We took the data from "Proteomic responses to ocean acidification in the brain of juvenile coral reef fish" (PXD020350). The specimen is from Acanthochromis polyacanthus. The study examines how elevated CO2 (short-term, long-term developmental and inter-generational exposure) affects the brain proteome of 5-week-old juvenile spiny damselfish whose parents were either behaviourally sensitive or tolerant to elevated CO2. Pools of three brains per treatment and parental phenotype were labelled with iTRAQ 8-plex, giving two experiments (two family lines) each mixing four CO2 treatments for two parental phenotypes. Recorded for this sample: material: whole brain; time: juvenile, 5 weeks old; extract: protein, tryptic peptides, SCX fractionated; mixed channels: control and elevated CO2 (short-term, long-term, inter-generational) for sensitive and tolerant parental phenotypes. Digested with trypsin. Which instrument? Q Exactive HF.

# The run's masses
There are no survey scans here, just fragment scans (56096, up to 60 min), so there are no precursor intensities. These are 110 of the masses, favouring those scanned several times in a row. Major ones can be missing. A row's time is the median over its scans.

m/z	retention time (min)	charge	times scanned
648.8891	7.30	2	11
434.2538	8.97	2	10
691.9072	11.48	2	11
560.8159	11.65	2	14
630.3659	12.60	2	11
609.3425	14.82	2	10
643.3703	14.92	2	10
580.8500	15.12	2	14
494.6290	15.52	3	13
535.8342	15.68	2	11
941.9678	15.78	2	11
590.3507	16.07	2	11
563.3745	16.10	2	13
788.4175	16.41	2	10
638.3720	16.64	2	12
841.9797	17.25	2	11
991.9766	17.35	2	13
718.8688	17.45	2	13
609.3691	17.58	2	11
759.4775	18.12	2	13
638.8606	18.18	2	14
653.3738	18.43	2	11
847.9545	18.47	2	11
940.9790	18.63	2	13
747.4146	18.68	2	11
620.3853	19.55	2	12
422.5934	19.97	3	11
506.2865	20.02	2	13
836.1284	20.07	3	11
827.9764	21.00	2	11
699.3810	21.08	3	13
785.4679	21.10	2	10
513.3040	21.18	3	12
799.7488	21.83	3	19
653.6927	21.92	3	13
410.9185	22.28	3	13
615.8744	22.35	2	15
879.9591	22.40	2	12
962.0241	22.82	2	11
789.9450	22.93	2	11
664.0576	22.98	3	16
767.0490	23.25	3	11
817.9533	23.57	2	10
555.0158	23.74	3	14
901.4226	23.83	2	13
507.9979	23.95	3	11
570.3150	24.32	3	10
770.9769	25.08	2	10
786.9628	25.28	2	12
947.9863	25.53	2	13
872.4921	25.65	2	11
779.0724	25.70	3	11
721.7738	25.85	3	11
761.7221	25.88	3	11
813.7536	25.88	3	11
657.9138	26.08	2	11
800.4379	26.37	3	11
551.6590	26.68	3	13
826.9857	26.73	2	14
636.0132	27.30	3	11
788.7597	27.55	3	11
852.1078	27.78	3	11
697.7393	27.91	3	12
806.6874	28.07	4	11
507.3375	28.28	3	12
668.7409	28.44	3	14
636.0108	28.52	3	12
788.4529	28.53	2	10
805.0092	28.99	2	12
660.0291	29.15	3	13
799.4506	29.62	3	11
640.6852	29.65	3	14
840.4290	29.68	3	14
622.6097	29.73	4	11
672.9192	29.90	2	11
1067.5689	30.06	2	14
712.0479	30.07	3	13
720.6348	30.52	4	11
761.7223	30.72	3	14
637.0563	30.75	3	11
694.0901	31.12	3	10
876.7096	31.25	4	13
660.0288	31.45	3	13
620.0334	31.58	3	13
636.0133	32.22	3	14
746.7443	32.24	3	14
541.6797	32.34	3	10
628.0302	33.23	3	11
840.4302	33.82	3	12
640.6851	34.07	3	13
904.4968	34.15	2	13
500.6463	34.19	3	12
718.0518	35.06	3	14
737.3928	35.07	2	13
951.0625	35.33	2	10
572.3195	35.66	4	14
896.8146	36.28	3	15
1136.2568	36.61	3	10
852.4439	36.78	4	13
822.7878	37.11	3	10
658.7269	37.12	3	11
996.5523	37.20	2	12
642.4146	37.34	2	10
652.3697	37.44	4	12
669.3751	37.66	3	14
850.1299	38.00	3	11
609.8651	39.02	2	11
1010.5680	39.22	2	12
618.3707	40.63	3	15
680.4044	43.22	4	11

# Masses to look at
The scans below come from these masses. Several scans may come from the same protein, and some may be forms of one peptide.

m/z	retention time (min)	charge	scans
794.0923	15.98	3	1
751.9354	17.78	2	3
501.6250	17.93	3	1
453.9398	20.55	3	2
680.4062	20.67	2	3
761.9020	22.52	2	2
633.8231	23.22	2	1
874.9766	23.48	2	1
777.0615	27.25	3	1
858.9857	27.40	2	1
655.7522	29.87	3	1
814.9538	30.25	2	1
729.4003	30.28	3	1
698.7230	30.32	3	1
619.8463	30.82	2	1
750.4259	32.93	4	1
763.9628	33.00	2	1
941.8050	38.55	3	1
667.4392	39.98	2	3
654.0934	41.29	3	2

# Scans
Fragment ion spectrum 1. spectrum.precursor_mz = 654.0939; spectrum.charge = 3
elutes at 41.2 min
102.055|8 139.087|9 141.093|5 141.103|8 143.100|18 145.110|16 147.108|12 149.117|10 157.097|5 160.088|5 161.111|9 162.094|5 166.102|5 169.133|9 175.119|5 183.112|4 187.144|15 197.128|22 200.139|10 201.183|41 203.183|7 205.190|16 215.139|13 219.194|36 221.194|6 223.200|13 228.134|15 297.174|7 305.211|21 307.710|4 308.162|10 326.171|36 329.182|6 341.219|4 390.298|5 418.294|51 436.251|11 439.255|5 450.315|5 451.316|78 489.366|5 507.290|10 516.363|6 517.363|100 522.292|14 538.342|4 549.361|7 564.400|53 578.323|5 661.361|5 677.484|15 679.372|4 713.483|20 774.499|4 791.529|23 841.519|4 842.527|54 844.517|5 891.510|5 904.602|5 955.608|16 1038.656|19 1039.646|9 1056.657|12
Best match: (itraq8)-IVPVEITINLLK(itraq8) 0.99
What each peak is: y1 = 451.316 | y2 = 564.400 | y3 = 677.484 | y4 = 791.529 | y5 = 904.602 | b1 = 418.294 | b2 = 517.363 | b4 = 713.483 | b5 = 842.527 | b6 = 955.608 | b7 = 1056.657 | y4-NH3 = 774.499 | a1 = 390.298 | a2 = 489.366 | int. VP-CO = 169.133 | int. IT-CO = 187.144 | int. VP = 197.128 | int. IN-CO = 200.139 | int. IT = 215.139 | int. IN = 228.134 | int. PVE = 326.171 | int. TIN = 329.182 | int. INL = 341.219 | int. PVEI = 439.255 | imm(E) = 102.055 | tag ion = 305.211

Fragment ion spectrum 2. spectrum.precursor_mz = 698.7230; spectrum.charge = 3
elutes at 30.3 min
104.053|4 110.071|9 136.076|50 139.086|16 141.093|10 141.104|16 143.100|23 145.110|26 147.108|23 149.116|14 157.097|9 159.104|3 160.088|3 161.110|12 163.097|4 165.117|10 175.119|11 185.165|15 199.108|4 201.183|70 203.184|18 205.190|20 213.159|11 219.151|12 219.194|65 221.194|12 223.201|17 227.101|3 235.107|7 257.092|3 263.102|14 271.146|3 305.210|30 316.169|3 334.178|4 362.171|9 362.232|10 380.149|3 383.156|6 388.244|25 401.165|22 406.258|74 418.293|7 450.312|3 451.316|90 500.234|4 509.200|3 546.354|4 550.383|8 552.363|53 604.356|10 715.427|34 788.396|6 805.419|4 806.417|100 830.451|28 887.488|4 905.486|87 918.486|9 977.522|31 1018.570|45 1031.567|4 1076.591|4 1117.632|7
Best match: (itraq8)-TPTSDVLVFDYTK(itraq8) 0.99
What each peak is: y1 = 451.316 | y2 = 552.363 | y3 = 715.427 | y4 = 830.451 | y5 = 977.522 | y6 = 1076.591 | b1 = 406.258 | b3 = 604.356 | b5 = 806.417 | b6 = 905.486 | b7 = 1018.570 | b8 = 1117.632 | int. VL-CO = 185.165 | int. PT = 199.108 | int. VL = 213.159 | int. FD-CO = 235.107 | int. FD = 263.102 | int. VFD = 362.171 | int. PTSD = 401.165 | int. PTSDV = 500.234 | imm(Y) = 136.076 | tag ion = 305.210

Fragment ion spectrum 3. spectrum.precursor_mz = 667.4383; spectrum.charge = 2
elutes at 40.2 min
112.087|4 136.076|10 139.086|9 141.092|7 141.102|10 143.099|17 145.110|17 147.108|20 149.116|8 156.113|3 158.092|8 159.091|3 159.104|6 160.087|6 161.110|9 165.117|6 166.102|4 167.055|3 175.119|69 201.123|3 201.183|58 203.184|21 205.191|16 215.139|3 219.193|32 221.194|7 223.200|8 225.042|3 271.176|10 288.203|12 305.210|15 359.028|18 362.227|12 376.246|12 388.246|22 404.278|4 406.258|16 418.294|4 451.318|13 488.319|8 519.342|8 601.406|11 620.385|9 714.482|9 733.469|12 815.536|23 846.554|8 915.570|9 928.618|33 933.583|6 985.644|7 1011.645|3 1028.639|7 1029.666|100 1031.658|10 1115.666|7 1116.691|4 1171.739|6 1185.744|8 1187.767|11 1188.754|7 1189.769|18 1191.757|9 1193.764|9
Best match: (itraq8)-TLTLLSLLR 0.99
What each peak is: y1 = 175.119 | y2 = 288.203 | y4 = 488.319 | y5 = 601.406 | y6 = 714.482 | y7 = 815.536 | y8 = 928.618 | b1 = 406.258 | b2 = 519.342 | b3 = 620.385 | b4 = 733.469 | b5 = 846.554 | b6 = 933.583 | y1-NH3 = 158.092 | y2-NH3 = 271.176 | b6-H2O = 915.570 | imm(R-NH3) = 112.087 | tag ion = 305.210

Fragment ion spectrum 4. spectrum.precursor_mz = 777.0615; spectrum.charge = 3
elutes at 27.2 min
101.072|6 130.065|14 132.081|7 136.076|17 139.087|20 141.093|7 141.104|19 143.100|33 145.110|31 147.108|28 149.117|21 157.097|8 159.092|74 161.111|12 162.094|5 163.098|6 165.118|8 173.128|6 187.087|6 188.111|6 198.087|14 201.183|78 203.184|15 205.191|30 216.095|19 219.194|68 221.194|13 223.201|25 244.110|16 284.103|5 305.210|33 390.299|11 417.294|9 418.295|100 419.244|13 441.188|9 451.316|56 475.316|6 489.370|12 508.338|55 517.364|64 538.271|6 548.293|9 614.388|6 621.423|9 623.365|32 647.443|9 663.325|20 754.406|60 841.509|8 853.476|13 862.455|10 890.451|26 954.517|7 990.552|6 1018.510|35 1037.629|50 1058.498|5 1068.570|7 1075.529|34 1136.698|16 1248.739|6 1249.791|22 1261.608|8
Best match: (itraq8)-NEDNLQGWNTVMDGK(itraq8) 0.99
What each peak is: y1 = 451.316 | y2 = 508.338 | y3 = 623.365 | y4 = 754.406 | y5 = 853.476 | y6 = 954.517 | y7 = 1068.570 | b2 = 548.293 | b3 = 663.325 | b5 = 890.451 | b6 = 1018.510 | b7 = 1075.529 | b8 = 1261.608 | b7-NH3 = 1058.498 | a5 = 862.455 | imm(Q) = 101.072 | imm(W) = 159.092 | tag ion = 305.210
Apparently also in the isolation window: (itraq8)-LVPVGYGIK(itraq8) (2+), giving b2 = 517.364 | y3 = 621.423 | y5 = 841.509 | y7 = 1037.629 | y8 = 1136.698

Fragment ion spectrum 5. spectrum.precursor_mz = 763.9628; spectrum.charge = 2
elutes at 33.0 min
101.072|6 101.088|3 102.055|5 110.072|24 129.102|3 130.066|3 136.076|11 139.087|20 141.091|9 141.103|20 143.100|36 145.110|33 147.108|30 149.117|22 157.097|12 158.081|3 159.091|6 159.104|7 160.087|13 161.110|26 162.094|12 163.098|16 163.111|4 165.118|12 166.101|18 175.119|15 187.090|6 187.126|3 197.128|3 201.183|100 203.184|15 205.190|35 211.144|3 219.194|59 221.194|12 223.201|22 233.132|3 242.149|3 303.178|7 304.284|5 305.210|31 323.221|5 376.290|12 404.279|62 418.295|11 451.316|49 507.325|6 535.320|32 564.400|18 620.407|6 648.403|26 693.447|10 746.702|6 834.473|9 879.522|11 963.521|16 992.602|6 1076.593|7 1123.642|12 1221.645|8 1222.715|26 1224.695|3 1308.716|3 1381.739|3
Best match: (itraq8)-VMLWELK(itraq8) 0.99
What each peak is: y1 = 451.316 | y2 = 564.400 | y3 = 693.447 | y4 = 879.522 | y5 = 992.602 | y6 = 1123.642 | b1 = 404.279 | b2 = 535.320 | b3 = 648.403 | b4 = 834.473 | b5 = 963.521 | a2 = 507.325 | a3 = 620.407 | imm(E) = 102.055 | imm(W) = 159.091 | tag ion = 305.210

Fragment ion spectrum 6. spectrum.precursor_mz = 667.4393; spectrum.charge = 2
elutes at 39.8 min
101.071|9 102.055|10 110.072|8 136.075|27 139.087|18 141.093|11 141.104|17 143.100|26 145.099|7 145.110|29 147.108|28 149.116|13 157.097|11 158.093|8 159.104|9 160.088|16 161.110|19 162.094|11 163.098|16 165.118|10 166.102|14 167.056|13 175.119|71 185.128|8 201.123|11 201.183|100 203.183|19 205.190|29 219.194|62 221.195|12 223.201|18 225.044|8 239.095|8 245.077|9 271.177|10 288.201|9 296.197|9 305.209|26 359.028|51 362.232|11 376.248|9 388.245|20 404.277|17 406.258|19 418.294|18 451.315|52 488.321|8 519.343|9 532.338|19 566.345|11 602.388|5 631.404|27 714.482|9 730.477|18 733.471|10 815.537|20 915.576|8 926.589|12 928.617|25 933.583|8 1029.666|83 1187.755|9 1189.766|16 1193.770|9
Same precursor as scan 3 and at about the same time. The peaks in common include that scan's b4, b6, y1, y2, y4, y6, y7 and y8.
Best match: (itraq8)-TLTLLSLLR 0.99
What each peak is: y1 = 175.119 | y2 = 288.201 | y4 = 488.321 | y6 = 714.482 | y7 = 815.537 | y8 = 928.617 | b1 = 406.258 | b2 = 519.343 | b4 = 733.471 | b6 = 933.583 | y1-NH3 = 158.093 | y2-NH3 = 271.177 | b3-H2O = 602.388 | b6-H2O = 915.576 | tag ion = 305.209

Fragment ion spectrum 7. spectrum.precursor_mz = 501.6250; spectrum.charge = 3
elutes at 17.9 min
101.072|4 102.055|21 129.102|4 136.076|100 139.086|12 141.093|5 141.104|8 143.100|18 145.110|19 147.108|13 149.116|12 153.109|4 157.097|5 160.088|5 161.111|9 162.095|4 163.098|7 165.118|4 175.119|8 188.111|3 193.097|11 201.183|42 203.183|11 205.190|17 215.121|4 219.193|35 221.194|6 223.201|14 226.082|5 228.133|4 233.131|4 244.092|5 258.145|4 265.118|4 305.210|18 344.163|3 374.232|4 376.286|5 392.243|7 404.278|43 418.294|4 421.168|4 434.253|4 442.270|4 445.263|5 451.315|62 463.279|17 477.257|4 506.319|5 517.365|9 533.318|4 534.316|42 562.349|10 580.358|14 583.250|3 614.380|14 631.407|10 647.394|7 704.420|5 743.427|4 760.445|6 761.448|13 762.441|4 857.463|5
Best match: (itraq8)-VINEEYK(itraq8) 0.98
What each peak is: y1 = 451.315 | y2 = 614.380 | y3 = 743.427 | b1 = 404.278 | b2 = 517.365 | b3 = 631.407 | b4 = 760.445 | a1 = 376.286 | imm(E) = 102.055 | imm(Y) = 136.076 | tag ion = 305.210

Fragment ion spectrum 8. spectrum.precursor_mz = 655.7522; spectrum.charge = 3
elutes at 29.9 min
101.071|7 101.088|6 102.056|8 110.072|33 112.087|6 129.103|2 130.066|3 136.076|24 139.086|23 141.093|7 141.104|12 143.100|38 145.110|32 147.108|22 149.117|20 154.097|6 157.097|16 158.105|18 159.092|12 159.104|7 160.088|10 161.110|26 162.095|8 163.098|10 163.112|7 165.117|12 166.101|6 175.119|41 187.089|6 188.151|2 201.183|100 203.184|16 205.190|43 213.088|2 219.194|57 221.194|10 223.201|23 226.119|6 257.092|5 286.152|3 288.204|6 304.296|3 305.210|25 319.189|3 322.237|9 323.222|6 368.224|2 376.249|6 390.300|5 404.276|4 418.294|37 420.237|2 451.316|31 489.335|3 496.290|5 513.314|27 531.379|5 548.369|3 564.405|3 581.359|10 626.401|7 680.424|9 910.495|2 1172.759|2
Best match: (itraq8)-LYVINK(itraq8)IPQIR 0.99
What each peak is: y1 = 175.119 | y2 = 288.204 | y4 = 513.314 | y5 = 626.401 | y7 = 1172.759 | b1 = 418.294 | b2 = 581.359 | b3 = 680.424 | y4-NH3 = 496.290 | a1 = 390.300 | imm(Q) = 101.071 | imm(R-NH3) = 112.087 | imm(Y) = 136.076 | tag ion = 305.210

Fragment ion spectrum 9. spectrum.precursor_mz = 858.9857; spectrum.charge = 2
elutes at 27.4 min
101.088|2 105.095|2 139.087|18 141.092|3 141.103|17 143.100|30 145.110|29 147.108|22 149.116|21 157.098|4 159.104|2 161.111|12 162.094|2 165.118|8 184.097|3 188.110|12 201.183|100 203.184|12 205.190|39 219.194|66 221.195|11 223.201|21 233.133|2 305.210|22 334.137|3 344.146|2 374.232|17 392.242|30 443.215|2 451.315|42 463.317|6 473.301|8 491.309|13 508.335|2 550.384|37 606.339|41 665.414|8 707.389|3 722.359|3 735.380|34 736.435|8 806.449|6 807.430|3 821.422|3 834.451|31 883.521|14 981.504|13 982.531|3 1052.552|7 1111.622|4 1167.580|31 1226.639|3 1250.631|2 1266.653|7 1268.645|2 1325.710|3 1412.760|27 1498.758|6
Best match: (itraq8)-SVDEVFADVK(itraq8) 0.99
What each peak is: y1 = 451.315 | y2 = 550.384 | y3 = 665.414 | y5 = 883.521 | y7 = 1111.622 | y8 = 1226.639 | y9 = 1325.710 | b1 = 392.242 | b2 = 491.309 | b3 = 606.339 | b4 = 735.380 | b5 = 834.451 | b6 = 981.504 | b7 = 1052.552 | b8 = 1167.580 | b9 = 1266.653 | b2-H2O = 473.301 | a2 = 463.317 | a4 = 707.389 | a5 = 806.449 | int. FAD = 334.137 | int. VDE = 344.146 | int. VDEV = 443.215 | tag ion = 305.210

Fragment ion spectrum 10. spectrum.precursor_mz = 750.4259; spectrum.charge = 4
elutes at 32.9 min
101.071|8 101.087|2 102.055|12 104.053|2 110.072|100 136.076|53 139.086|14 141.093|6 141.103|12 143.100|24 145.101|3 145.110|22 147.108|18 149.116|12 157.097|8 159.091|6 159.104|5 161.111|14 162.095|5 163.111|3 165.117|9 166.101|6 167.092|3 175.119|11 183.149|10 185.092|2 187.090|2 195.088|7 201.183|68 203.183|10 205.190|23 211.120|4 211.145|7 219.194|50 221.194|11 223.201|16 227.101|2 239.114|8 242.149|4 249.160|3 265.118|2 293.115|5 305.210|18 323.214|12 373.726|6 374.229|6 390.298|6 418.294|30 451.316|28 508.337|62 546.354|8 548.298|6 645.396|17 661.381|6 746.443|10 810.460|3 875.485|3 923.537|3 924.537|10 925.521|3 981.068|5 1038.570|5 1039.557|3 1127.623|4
Best match: (itraq8)-IQTYLQSTRPIIELYETHGK(itraq8) 0.99
What each peak is: y1 = 451.316 | y2 = 508.337 | y3 = 645.396 | y4 = 746.443 | y4^2 = 373.726 | y5 = 875.485 | b1 = 418.294 | b2 = 546.354 | b4 = 810.460 | b14^2 = 981.068 | a1 = 390.298 | int. HG-CO = 167.092 | int. PI-CO = 183.149 | int. HG = 195.088 | int. TH-CO = 211.120 | int. PI = 211.145 | int. TH = 239.114 | int. LQ = 242.149 | int. TY = 265.118 | int. YE = 293.115 | imm(Q) = 101.071 | imm(E) = 102.055 | imm(H) = 110.072 | imm(Y) = 136.076 | tag ion = 305.210

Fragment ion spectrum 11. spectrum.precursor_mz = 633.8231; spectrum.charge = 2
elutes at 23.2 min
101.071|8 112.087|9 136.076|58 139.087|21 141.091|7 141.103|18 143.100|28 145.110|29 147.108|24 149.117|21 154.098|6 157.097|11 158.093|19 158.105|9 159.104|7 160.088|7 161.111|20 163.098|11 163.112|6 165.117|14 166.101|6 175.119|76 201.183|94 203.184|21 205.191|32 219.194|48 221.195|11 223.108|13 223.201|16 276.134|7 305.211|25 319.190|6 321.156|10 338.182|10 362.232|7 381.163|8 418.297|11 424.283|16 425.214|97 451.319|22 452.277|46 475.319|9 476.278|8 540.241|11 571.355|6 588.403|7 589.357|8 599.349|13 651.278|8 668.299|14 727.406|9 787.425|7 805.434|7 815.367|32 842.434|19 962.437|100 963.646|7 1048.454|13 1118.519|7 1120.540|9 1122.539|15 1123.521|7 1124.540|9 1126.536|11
Best match: (itraq8)-FFQDSYR 0.99
What each peak is: y1 = 175.119 | y2 = 338.182 | y3 = 425.214 | y4 = 540.241 | y5 = 668.299 | y6 = 815.367 | b1 = 452.277 | b2 = 599.349 | b3 = 727.406 | b4 = 842.434 | y1-NH3 = 158.093 | y2-NH3 = 321.156 | y5-NH3 = 651.278 | a1 = 424.283 | a2 = 571.355 | imm(Q) = 101.071 | imm(R-NH3) = 112.087 | imm(Y) = 136.076 | tag ion = 305.211

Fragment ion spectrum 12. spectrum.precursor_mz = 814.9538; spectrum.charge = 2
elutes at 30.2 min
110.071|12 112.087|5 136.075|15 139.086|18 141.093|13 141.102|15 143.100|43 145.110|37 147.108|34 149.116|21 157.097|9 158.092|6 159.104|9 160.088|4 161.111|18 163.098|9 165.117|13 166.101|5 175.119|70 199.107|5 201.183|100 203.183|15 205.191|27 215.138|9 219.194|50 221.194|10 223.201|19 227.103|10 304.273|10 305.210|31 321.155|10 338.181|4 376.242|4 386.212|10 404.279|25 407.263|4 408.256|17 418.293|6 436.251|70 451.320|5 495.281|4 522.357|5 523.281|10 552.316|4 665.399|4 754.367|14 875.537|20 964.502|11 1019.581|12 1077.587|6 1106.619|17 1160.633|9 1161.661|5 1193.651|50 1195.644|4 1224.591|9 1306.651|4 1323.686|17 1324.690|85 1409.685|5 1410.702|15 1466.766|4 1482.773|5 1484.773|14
Best match: (itraq8)-MSSGSPLLTLYR 0.99
What each peak is: y1 = 175.119 | y2 = 338.181 | y4 = 552.316 | y5 = 665.399 | y7 = 875.537 | y9 = 1019.581 | y10 = 1106.619 | y11 = 1193.651 | b1 = 436.251 | b2 = 523.281 | b5 = 754.367 | b7 = 964.502 | b8 = 1077.587 | y1-NH3 = 158.092 | y2-NH3 = 321.155 | b9-H2O = 1160.633 | a1 = 408.256 | a2 = 495.281 | imm(R-NH3) = 112.087 | imm(Y) = 136.075 | tag ion = 305.210

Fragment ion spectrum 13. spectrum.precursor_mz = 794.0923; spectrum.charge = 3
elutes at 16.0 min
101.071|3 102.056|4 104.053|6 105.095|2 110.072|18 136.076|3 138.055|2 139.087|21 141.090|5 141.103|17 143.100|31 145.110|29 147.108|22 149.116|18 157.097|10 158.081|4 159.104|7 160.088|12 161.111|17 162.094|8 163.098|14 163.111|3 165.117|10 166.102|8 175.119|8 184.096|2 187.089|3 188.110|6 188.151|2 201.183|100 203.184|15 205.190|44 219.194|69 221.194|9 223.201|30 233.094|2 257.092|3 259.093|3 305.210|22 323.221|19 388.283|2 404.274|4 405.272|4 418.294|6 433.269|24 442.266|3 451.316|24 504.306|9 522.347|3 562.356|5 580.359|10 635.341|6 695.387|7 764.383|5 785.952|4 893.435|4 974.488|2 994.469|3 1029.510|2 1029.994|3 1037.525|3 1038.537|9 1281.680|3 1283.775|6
Best match: (itraq8)-QAMEETMQK(itraq8)DEK(itraq8) 0.90
What each peak is: y1 = 451.316 | y2 = 580.359 | y3 = 695.387 | y11^2 = 974.488 | b1 = 433.269 | b2 = 504.306 | b3 = 635.341 | b4 = 764.383 | b5 = 893.435 | b6 = 994.469 | y2-H2O = 562.356 | a1 = 405.272 | imm(Q) = 101.071 | imm(E) = 102.056 | imm(M) = 104.053 | tag ion = 305.210

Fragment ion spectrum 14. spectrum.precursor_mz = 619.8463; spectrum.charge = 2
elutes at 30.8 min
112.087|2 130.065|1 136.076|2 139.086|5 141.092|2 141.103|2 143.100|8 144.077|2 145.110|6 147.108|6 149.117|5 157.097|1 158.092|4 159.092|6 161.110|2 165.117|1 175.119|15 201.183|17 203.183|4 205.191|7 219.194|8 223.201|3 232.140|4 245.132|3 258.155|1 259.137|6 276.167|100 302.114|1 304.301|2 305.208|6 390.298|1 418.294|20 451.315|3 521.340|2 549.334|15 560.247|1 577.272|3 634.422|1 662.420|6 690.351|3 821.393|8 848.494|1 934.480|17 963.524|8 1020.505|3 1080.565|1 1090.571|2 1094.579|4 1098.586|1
Best match: (itraq8)-LMIWDTR 0.99
What each peak is: y1 = 175.119 | y2 = 276.167 | y4 = 577.272 | y5 = 690.351 | y6 = 821.393 | b1 = 418.294 | b2 = 549.334 | b3 = 662.420 | b4 = 848.494 | b5 = 963.524 | y1-NH3 = 158.092 | y2-H2O = 258.155 | y2-NH3 = 259.137 | y4-NH3 = 560.247 | a1 = 390.298 | a2 = 521.340 | a3 = 634.422 | int. MI = 245.132 | int. WD = 302.114 | imm(R-NH3) = 112.087 | imm(W) = 159.092

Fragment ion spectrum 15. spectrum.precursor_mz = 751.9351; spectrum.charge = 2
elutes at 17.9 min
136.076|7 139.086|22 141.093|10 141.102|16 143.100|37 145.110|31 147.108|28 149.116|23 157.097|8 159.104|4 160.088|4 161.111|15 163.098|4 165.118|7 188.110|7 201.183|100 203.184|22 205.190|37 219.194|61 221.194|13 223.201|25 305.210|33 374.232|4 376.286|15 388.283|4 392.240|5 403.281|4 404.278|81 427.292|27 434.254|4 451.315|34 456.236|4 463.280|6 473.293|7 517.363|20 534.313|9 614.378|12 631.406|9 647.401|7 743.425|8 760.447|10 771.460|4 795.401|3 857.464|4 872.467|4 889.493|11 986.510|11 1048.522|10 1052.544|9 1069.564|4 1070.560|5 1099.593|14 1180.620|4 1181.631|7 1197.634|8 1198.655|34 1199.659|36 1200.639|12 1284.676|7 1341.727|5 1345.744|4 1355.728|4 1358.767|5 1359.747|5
The same neutral mass as scan 7, at another charge and at about the same time. Shared peaks include that scan's b1, b2, b3, b4, y1, y2 and y3.
Best match: (itraq8)-VINEEYK(itraq8) 0.99
What each peak is: y1 = 451.315 | y2 = 614.378 | y3 = 743.425 | y4 = 872.467 | y5 = 986.510 | y6 = 1099.593 | b1 = 404.278 | b2 = 517.363 | b3 = 631.406 | b4 = 760.447 | b5 = 889.493 | b6 = 1052.544 | a1 = 376.286 | imm(Y) = 136.076 | tag ion = 305.210

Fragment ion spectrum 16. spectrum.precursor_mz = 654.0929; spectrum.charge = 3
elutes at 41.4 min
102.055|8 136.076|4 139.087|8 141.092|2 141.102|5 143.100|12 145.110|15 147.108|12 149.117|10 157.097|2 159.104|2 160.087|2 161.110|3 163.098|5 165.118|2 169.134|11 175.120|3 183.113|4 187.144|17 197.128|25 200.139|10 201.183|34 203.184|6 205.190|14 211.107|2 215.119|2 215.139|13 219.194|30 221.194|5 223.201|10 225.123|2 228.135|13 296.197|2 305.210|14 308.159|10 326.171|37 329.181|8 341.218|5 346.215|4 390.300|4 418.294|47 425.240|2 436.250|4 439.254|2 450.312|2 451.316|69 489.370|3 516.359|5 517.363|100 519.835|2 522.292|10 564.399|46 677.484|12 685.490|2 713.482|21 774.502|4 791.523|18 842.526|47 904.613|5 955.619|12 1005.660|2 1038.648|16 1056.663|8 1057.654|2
Same precursor as scan 1 and at about the same time. Shared peaks include scan 1's b5, b6, b7, y1, y2, y3, y4 and y5.
Best match: (itraq8)-IVPVEITINLLK(itraq8) 0.99
What each peak is: y1 = 451.316 | y2 = 564.399 | y3 = 677.484 | y4 = 791.523 | y5 = 904.613 | y6 = 1005.660 | b1 = 418.294 | b2 = 517.363 | b4 = 713.482 | b5 = 842.526 | b6 = 955.619 | b7 = 1056.663 | y4-NH3 = 774.502 | b7-H2O = 1038.648 | a1 = 390.300 | a2 = 489.370 | a4 = 685.490 | int. VP-CO = 169.134 | int. IT-CO = 187.144 | int. VP = 197.128 | int. IN-CO = 200.139 | int. IT = 215.139 | int. IN = 228.135 | int. VPV = 296.197 | int. PVE-H2O = 308.159 | int. PVE = 326.171 | int. TIN = 329.181 | int. INL = 341.218 | int. VPVE = 425.240 | int. PVEI = 439.254 | imm(E) = 102.055 | tag ion = 305.210

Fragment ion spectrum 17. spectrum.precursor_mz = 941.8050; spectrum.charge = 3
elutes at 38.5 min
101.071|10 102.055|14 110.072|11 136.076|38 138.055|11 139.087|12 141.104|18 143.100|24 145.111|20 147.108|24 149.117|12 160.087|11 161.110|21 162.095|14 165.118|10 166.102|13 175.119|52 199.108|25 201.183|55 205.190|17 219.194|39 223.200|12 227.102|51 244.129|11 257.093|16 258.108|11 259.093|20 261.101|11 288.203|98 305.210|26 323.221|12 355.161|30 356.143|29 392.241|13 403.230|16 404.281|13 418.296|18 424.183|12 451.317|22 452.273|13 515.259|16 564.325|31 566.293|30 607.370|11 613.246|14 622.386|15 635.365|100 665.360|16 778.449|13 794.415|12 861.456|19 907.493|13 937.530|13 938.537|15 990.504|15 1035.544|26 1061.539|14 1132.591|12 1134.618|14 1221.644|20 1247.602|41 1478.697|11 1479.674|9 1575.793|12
Best match: (itraq8)-STAAPEEAADPEQSVQELVYDLR with an M+1 precursor 0.99
What each peak is: y1 = 175.119 | y2 = 288.203 | y3 = 403.230 | y4 = 566.293 | y5 = 665.360 | y6 = 778.449 | y7 = 907.493 | y8 = 1035.544 | y9 = 1134.618 | y10 = 1221.644 | y13 = 1575.793 | b1 = 392.241 | b3 = 564.325 | b4 = 635.365 | b6 = 861.456 | b7 = 990.504 | b8 = 1061.539 | b10 = 1247.602 | a4 = 607.370 | int. PE-CO = 199.108 | int. PE = 227.102 | int. TAA = 244.129 | int. EQ = 258.108 | int. EE = 259.093 | int. PEQ = 355.161 | int. PEE = 356.143 | int. PEEAAD = 613.246 | imm(Q) = 101.071 | imm(E) = 102.055 | imm(Y) = 136.076 | tag ion = 305.210

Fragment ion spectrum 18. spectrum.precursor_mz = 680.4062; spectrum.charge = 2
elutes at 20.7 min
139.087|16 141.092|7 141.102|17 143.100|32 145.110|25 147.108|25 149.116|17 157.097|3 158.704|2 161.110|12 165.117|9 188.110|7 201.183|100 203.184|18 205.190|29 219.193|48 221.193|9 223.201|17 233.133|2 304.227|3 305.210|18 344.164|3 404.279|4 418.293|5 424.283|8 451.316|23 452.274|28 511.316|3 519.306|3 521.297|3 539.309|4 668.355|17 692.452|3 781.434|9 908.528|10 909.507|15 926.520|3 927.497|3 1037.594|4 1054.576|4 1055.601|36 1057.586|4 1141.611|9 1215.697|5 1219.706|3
Best match: (itraq8)-SEFLAGK(itraq8) 0.85
What each peak is: y1 = 451.316 | y4 = 692.452 | b2 = 521.297 | b3 = 668.355 | b4 = 781.434 | b6 = 909.507 | tag ion = 305.210

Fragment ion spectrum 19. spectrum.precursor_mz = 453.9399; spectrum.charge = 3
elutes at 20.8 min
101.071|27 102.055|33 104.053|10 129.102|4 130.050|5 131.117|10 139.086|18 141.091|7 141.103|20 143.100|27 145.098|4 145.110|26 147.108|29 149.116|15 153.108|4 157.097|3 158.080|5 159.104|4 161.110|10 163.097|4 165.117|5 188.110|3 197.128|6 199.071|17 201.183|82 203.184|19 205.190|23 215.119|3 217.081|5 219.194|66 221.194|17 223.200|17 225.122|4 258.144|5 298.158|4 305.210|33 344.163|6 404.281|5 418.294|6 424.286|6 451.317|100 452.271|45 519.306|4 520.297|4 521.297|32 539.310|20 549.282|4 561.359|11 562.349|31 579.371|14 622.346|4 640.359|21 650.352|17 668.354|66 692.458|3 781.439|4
Same neutral mass as scan 18, at another charge and at about the same time. The peaks in common include that scan's b3, b4, y1 and y4.
Best match: (itraq8)-SEFLAGK(itraq8) 0.85 / (itraq8)-SFELAGK(itraq8) 0.05
The order of two neighbouring residues is in doubt.
What each peak is, taking the likeliest candidate: y1 = 451.317 | y3 = 579.371 | y4 = 692.458 | b3 = 668.354 | b4 = 781.439 | y3-NH3 = 562.349 | b3-H2O = 650.352 | a3 = 640.359 | imm(E) = 102.055 | tag ion = 305.210

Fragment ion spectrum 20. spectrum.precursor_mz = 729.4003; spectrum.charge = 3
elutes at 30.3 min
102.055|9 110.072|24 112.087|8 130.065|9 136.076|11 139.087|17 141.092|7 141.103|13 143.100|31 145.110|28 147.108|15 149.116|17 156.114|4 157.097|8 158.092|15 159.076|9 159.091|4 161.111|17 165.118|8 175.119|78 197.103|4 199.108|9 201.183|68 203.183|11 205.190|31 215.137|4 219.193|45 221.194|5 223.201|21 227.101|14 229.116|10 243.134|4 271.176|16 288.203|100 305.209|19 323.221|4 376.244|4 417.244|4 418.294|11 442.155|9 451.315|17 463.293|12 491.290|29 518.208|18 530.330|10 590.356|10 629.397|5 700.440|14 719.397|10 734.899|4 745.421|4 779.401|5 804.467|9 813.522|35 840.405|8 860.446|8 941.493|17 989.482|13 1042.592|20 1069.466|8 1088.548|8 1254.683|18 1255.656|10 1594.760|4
Best match: (itraq8)-WVEGRPDNDLAVIELR 0.99
What each peak is: y1 = 175.119 | y2 = 288.203 | y3 = 417.244 | y4 = 530.330 | y5 = 629.397 | y6 = 700.440 | y7 = 813.522 | y9 = 1042.592 | y11 = 1254.683 | b1 = 491.290 | b2 = 590.356 | b3 = 719.397 | b11^2 = 779.401 | y1-NH3 = 158.092 | y2-NH3 = 271.176 | b14-NH3^2 = 941.493 | a1 = 463.293 | int. PDND = 442.155 | imm(E) = 102.055 | imm(R-NH3) = 112.087 | imm(W) = 159.091 | tag ion = 305.209

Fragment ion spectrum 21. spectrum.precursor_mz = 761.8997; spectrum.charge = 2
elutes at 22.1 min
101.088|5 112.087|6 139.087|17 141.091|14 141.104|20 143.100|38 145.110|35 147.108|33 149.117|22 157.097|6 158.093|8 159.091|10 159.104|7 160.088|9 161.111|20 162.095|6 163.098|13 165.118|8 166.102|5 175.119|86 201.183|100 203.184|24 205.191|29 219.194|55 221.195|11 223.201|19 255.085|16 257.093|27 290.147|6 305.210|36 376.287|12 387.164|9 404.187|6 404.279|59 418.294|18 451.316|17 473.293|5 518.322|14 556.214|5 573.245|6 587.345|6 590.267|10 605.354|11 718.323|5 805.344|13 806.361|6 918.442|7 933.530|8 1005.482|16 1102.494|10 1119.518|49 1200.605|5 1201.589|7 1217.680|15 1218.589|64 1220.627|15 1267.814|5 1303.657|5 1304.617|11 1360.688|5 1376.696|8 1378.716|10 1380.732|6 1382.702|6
Best match: (itraq8)-VNSLSQWNDR 0.99
What each peak is: y1 = 175.119 | y2 = 290.147 | y3 = 404.187 | y4 = 590.267 | y5 = 718.323 | y6 = 805.344 | y7 = 918.442 | y8 = 1005.482 | y9 = 1119.518 | b1 = 404.279 | b2 = 518.322 | b3 = 605.354 | b6 = 933.530 | y1-NH3 = 158.093 | y3-NH3 = 387.164 | y4-NH3 = 573.245 | y9-NH3 = 1102.494 | b3-H2O = 587.345 | a1 = 376.287 | imm(R-NH3) = 112.087 | imm(W) = 159.091 | tag ion = 305.210

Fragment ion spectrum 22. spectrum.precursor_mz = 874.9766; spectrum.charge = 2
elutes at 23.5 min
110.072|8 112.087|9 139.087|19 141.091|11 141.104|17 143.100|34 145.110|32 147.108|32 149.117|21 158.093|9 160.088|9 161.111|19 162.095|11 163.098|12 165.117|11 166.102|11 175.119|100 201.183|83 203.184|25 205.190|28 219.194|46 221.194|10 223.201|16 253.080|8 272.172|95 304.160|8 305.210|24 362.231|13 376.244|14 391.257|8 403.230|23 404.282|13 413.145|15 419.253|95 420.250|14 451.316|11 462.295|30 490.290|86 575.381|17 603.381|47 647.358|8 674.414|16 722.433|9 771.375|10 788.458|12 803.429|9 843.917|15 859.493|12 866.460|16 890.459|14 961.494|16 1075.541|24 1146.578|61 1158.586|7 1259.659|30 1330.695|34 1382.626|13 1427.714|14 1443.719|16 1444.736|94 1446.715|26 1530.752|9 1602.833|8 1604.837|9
Best match: (itraq8)-NAIANASSLAEVER 0.99
What each peak is: y1 = 175.119 | y2 = 304.160 | y3 = 403.230 | y7 = 803.429 | y8 = 890.459 | y9 = 961.494 | y10 = 1075.541 | y11 = 1146.578 | y12 = 1259.659 | y13 = 1330.695 | b1 = 419.253 | b2 = 490.290 | b3 = 603.381 | b4 = 674.414 | b5 = 788.458 | b6 = 859.493 | y1-NH3 = 158.093 | a1 = 391.257 | a2 = 462.295 | a3 = 575.381 | prec-NH3^2 = 866.460 | imm(R-NH3) = 112.087 | tag ion = 305.210

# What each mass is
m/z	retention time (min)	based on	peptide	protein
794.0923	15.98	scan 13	(itraq8)-QAMEETMQK(itraq8)DEK(itraq8)	CMPK1
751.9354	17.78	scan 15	(itraq8)-VINEEYK(itraq8)	RB binding protein 4, chromatin remodeling factor (A0A3Q1GSI2)
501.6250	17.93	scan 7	(itraq8)-VINEEYK(itraq8)	RB binding protein 4, chromatin remodeling factor (A0A3Q1GSI2)
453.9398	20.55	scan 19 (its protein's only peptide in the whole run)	(itraq8)-SEFLAGK(itraq8)	Microtubule-associated protein futsch-like (A0A3Q1GEZ7) (rests on one peptide)
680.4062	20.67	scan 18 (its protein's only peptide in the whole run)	(itraq8)-SEFLAGK(itraq8)	Microtubule-associated protein futsch-like (A0A3Q1GEZ7) (rests on one peptide)
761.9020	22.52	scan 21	(itraq8)-VNSLSQWNDR	Protein Z, vitamin K-dependent plasma glycoprotein a (A0A3Q1GUW6)
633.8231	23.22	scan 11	(itraq8)-FFQDSYR	Protein Z, vitamin K-dependent plasma glycoprotein a (A0A3Q1GUW6)
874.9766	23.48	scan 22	(itraq8)-NAIANASSLAEVER	Small nuclear ribonucleoprotein polypeptide A' (A0A3Q1EK11)
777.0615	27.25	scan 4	(itraq8)-NEDNLQGWNTVMDGK(itraq8)	CMPK1
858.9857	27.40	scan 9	(itraq8)-SVDEVFADVK(itraq8)	CMPK1
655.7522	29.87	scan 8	(itraq8)-LYVINK(itraq8)IPQIR	Small nuclear ribonucleoprotein polypeptide A' (A0A3Q1EK11)
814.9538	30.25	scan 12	(itraq8)-MSSGSPLLTLYR	Protein Z, vitamin K-dependent plasma glycoprotein a (A0A3Q1GUW6)
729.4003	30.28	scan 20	(itraq8)-WVEGRPDNDLAVIELR	Protein Z, vitamin K-dependent plasma glycoprotein a (A0A3Q1GUW6)
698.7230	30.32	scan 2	(itraq8)-TPTSDVLVFDYTK(itraq8)	RB binding protein 4, chromatin remodeling factor (A0A3Q1GSI2)
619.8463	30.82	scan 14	(itraq8)-LMIWDTR	RB binding protein 4, chromatin remodeling factor (A0A3Q1GSI2)
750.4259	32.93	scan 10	(itraq8)-IQTYLQSTRPIIELYETHGK(itraq8)	CMPK1
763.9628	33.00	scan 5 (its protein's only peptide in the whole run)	(itraq8)-VMLWELK(itraq8)	WD repeat-containing protein 11 (A0A3Q1EJF0) (rests on one peptide)
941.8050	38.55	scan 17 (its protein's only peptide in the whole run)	(itraq8)-STAAPEEAADPEQSVQELVYDLR with an M+1 precursor	WD repeat-containing protein 11 (A0A3Q1EJF0) (rests on one peptide)
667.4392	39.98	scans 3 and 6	(itraq8)-TLTLLSLLR	Small nuclear ribonucleoprotein polypeptide A' (A0A3Q1EK11)
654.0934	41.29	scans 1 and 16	(itraq8)-IVPVEITINLLK(itraq8)	CMPK1

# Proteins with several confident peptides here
- Scans 1, 4, 9, 10, 13 and 16: 5 peptides of UMP-CMP kinase (CMPK1, A0A3Q1F6W2). These scans cover residues 83-106, 118-132, 173-192 and 201-210 of its 217 residues.
- Scans 2, 7, 14 and 15: 3 peptides of RB binding protein 4, chromatin remodeling factor (A0A3Q1GSI2). These scans cover residues 17-23, 145-157 and 253-259 of its 425 residues.
- Scans 3, 6, 8 and 22: 3 peptides of Small nuclear ribonucleoprotein polypeptide A' (A0A3Q1EK11). These scans cover residues 114-122, 133-143 and 206-219 of its 239 residues.
- Scans 5 and 17: 2 peptides of WD repeat-containing protein 11 (A0A3Q1EJF0). These scans cover residues 324-346 and 382-388 of its 1243 residues.
- Scans 11, 12, 20 and 21: 4 peptides of Protein Z, vitamin K-dependent plasma glycoprotein a (A0A3Q1GUW6). These scans cover residues 65-71, 171-180, 266-281 and 368-379 of its 419 residues.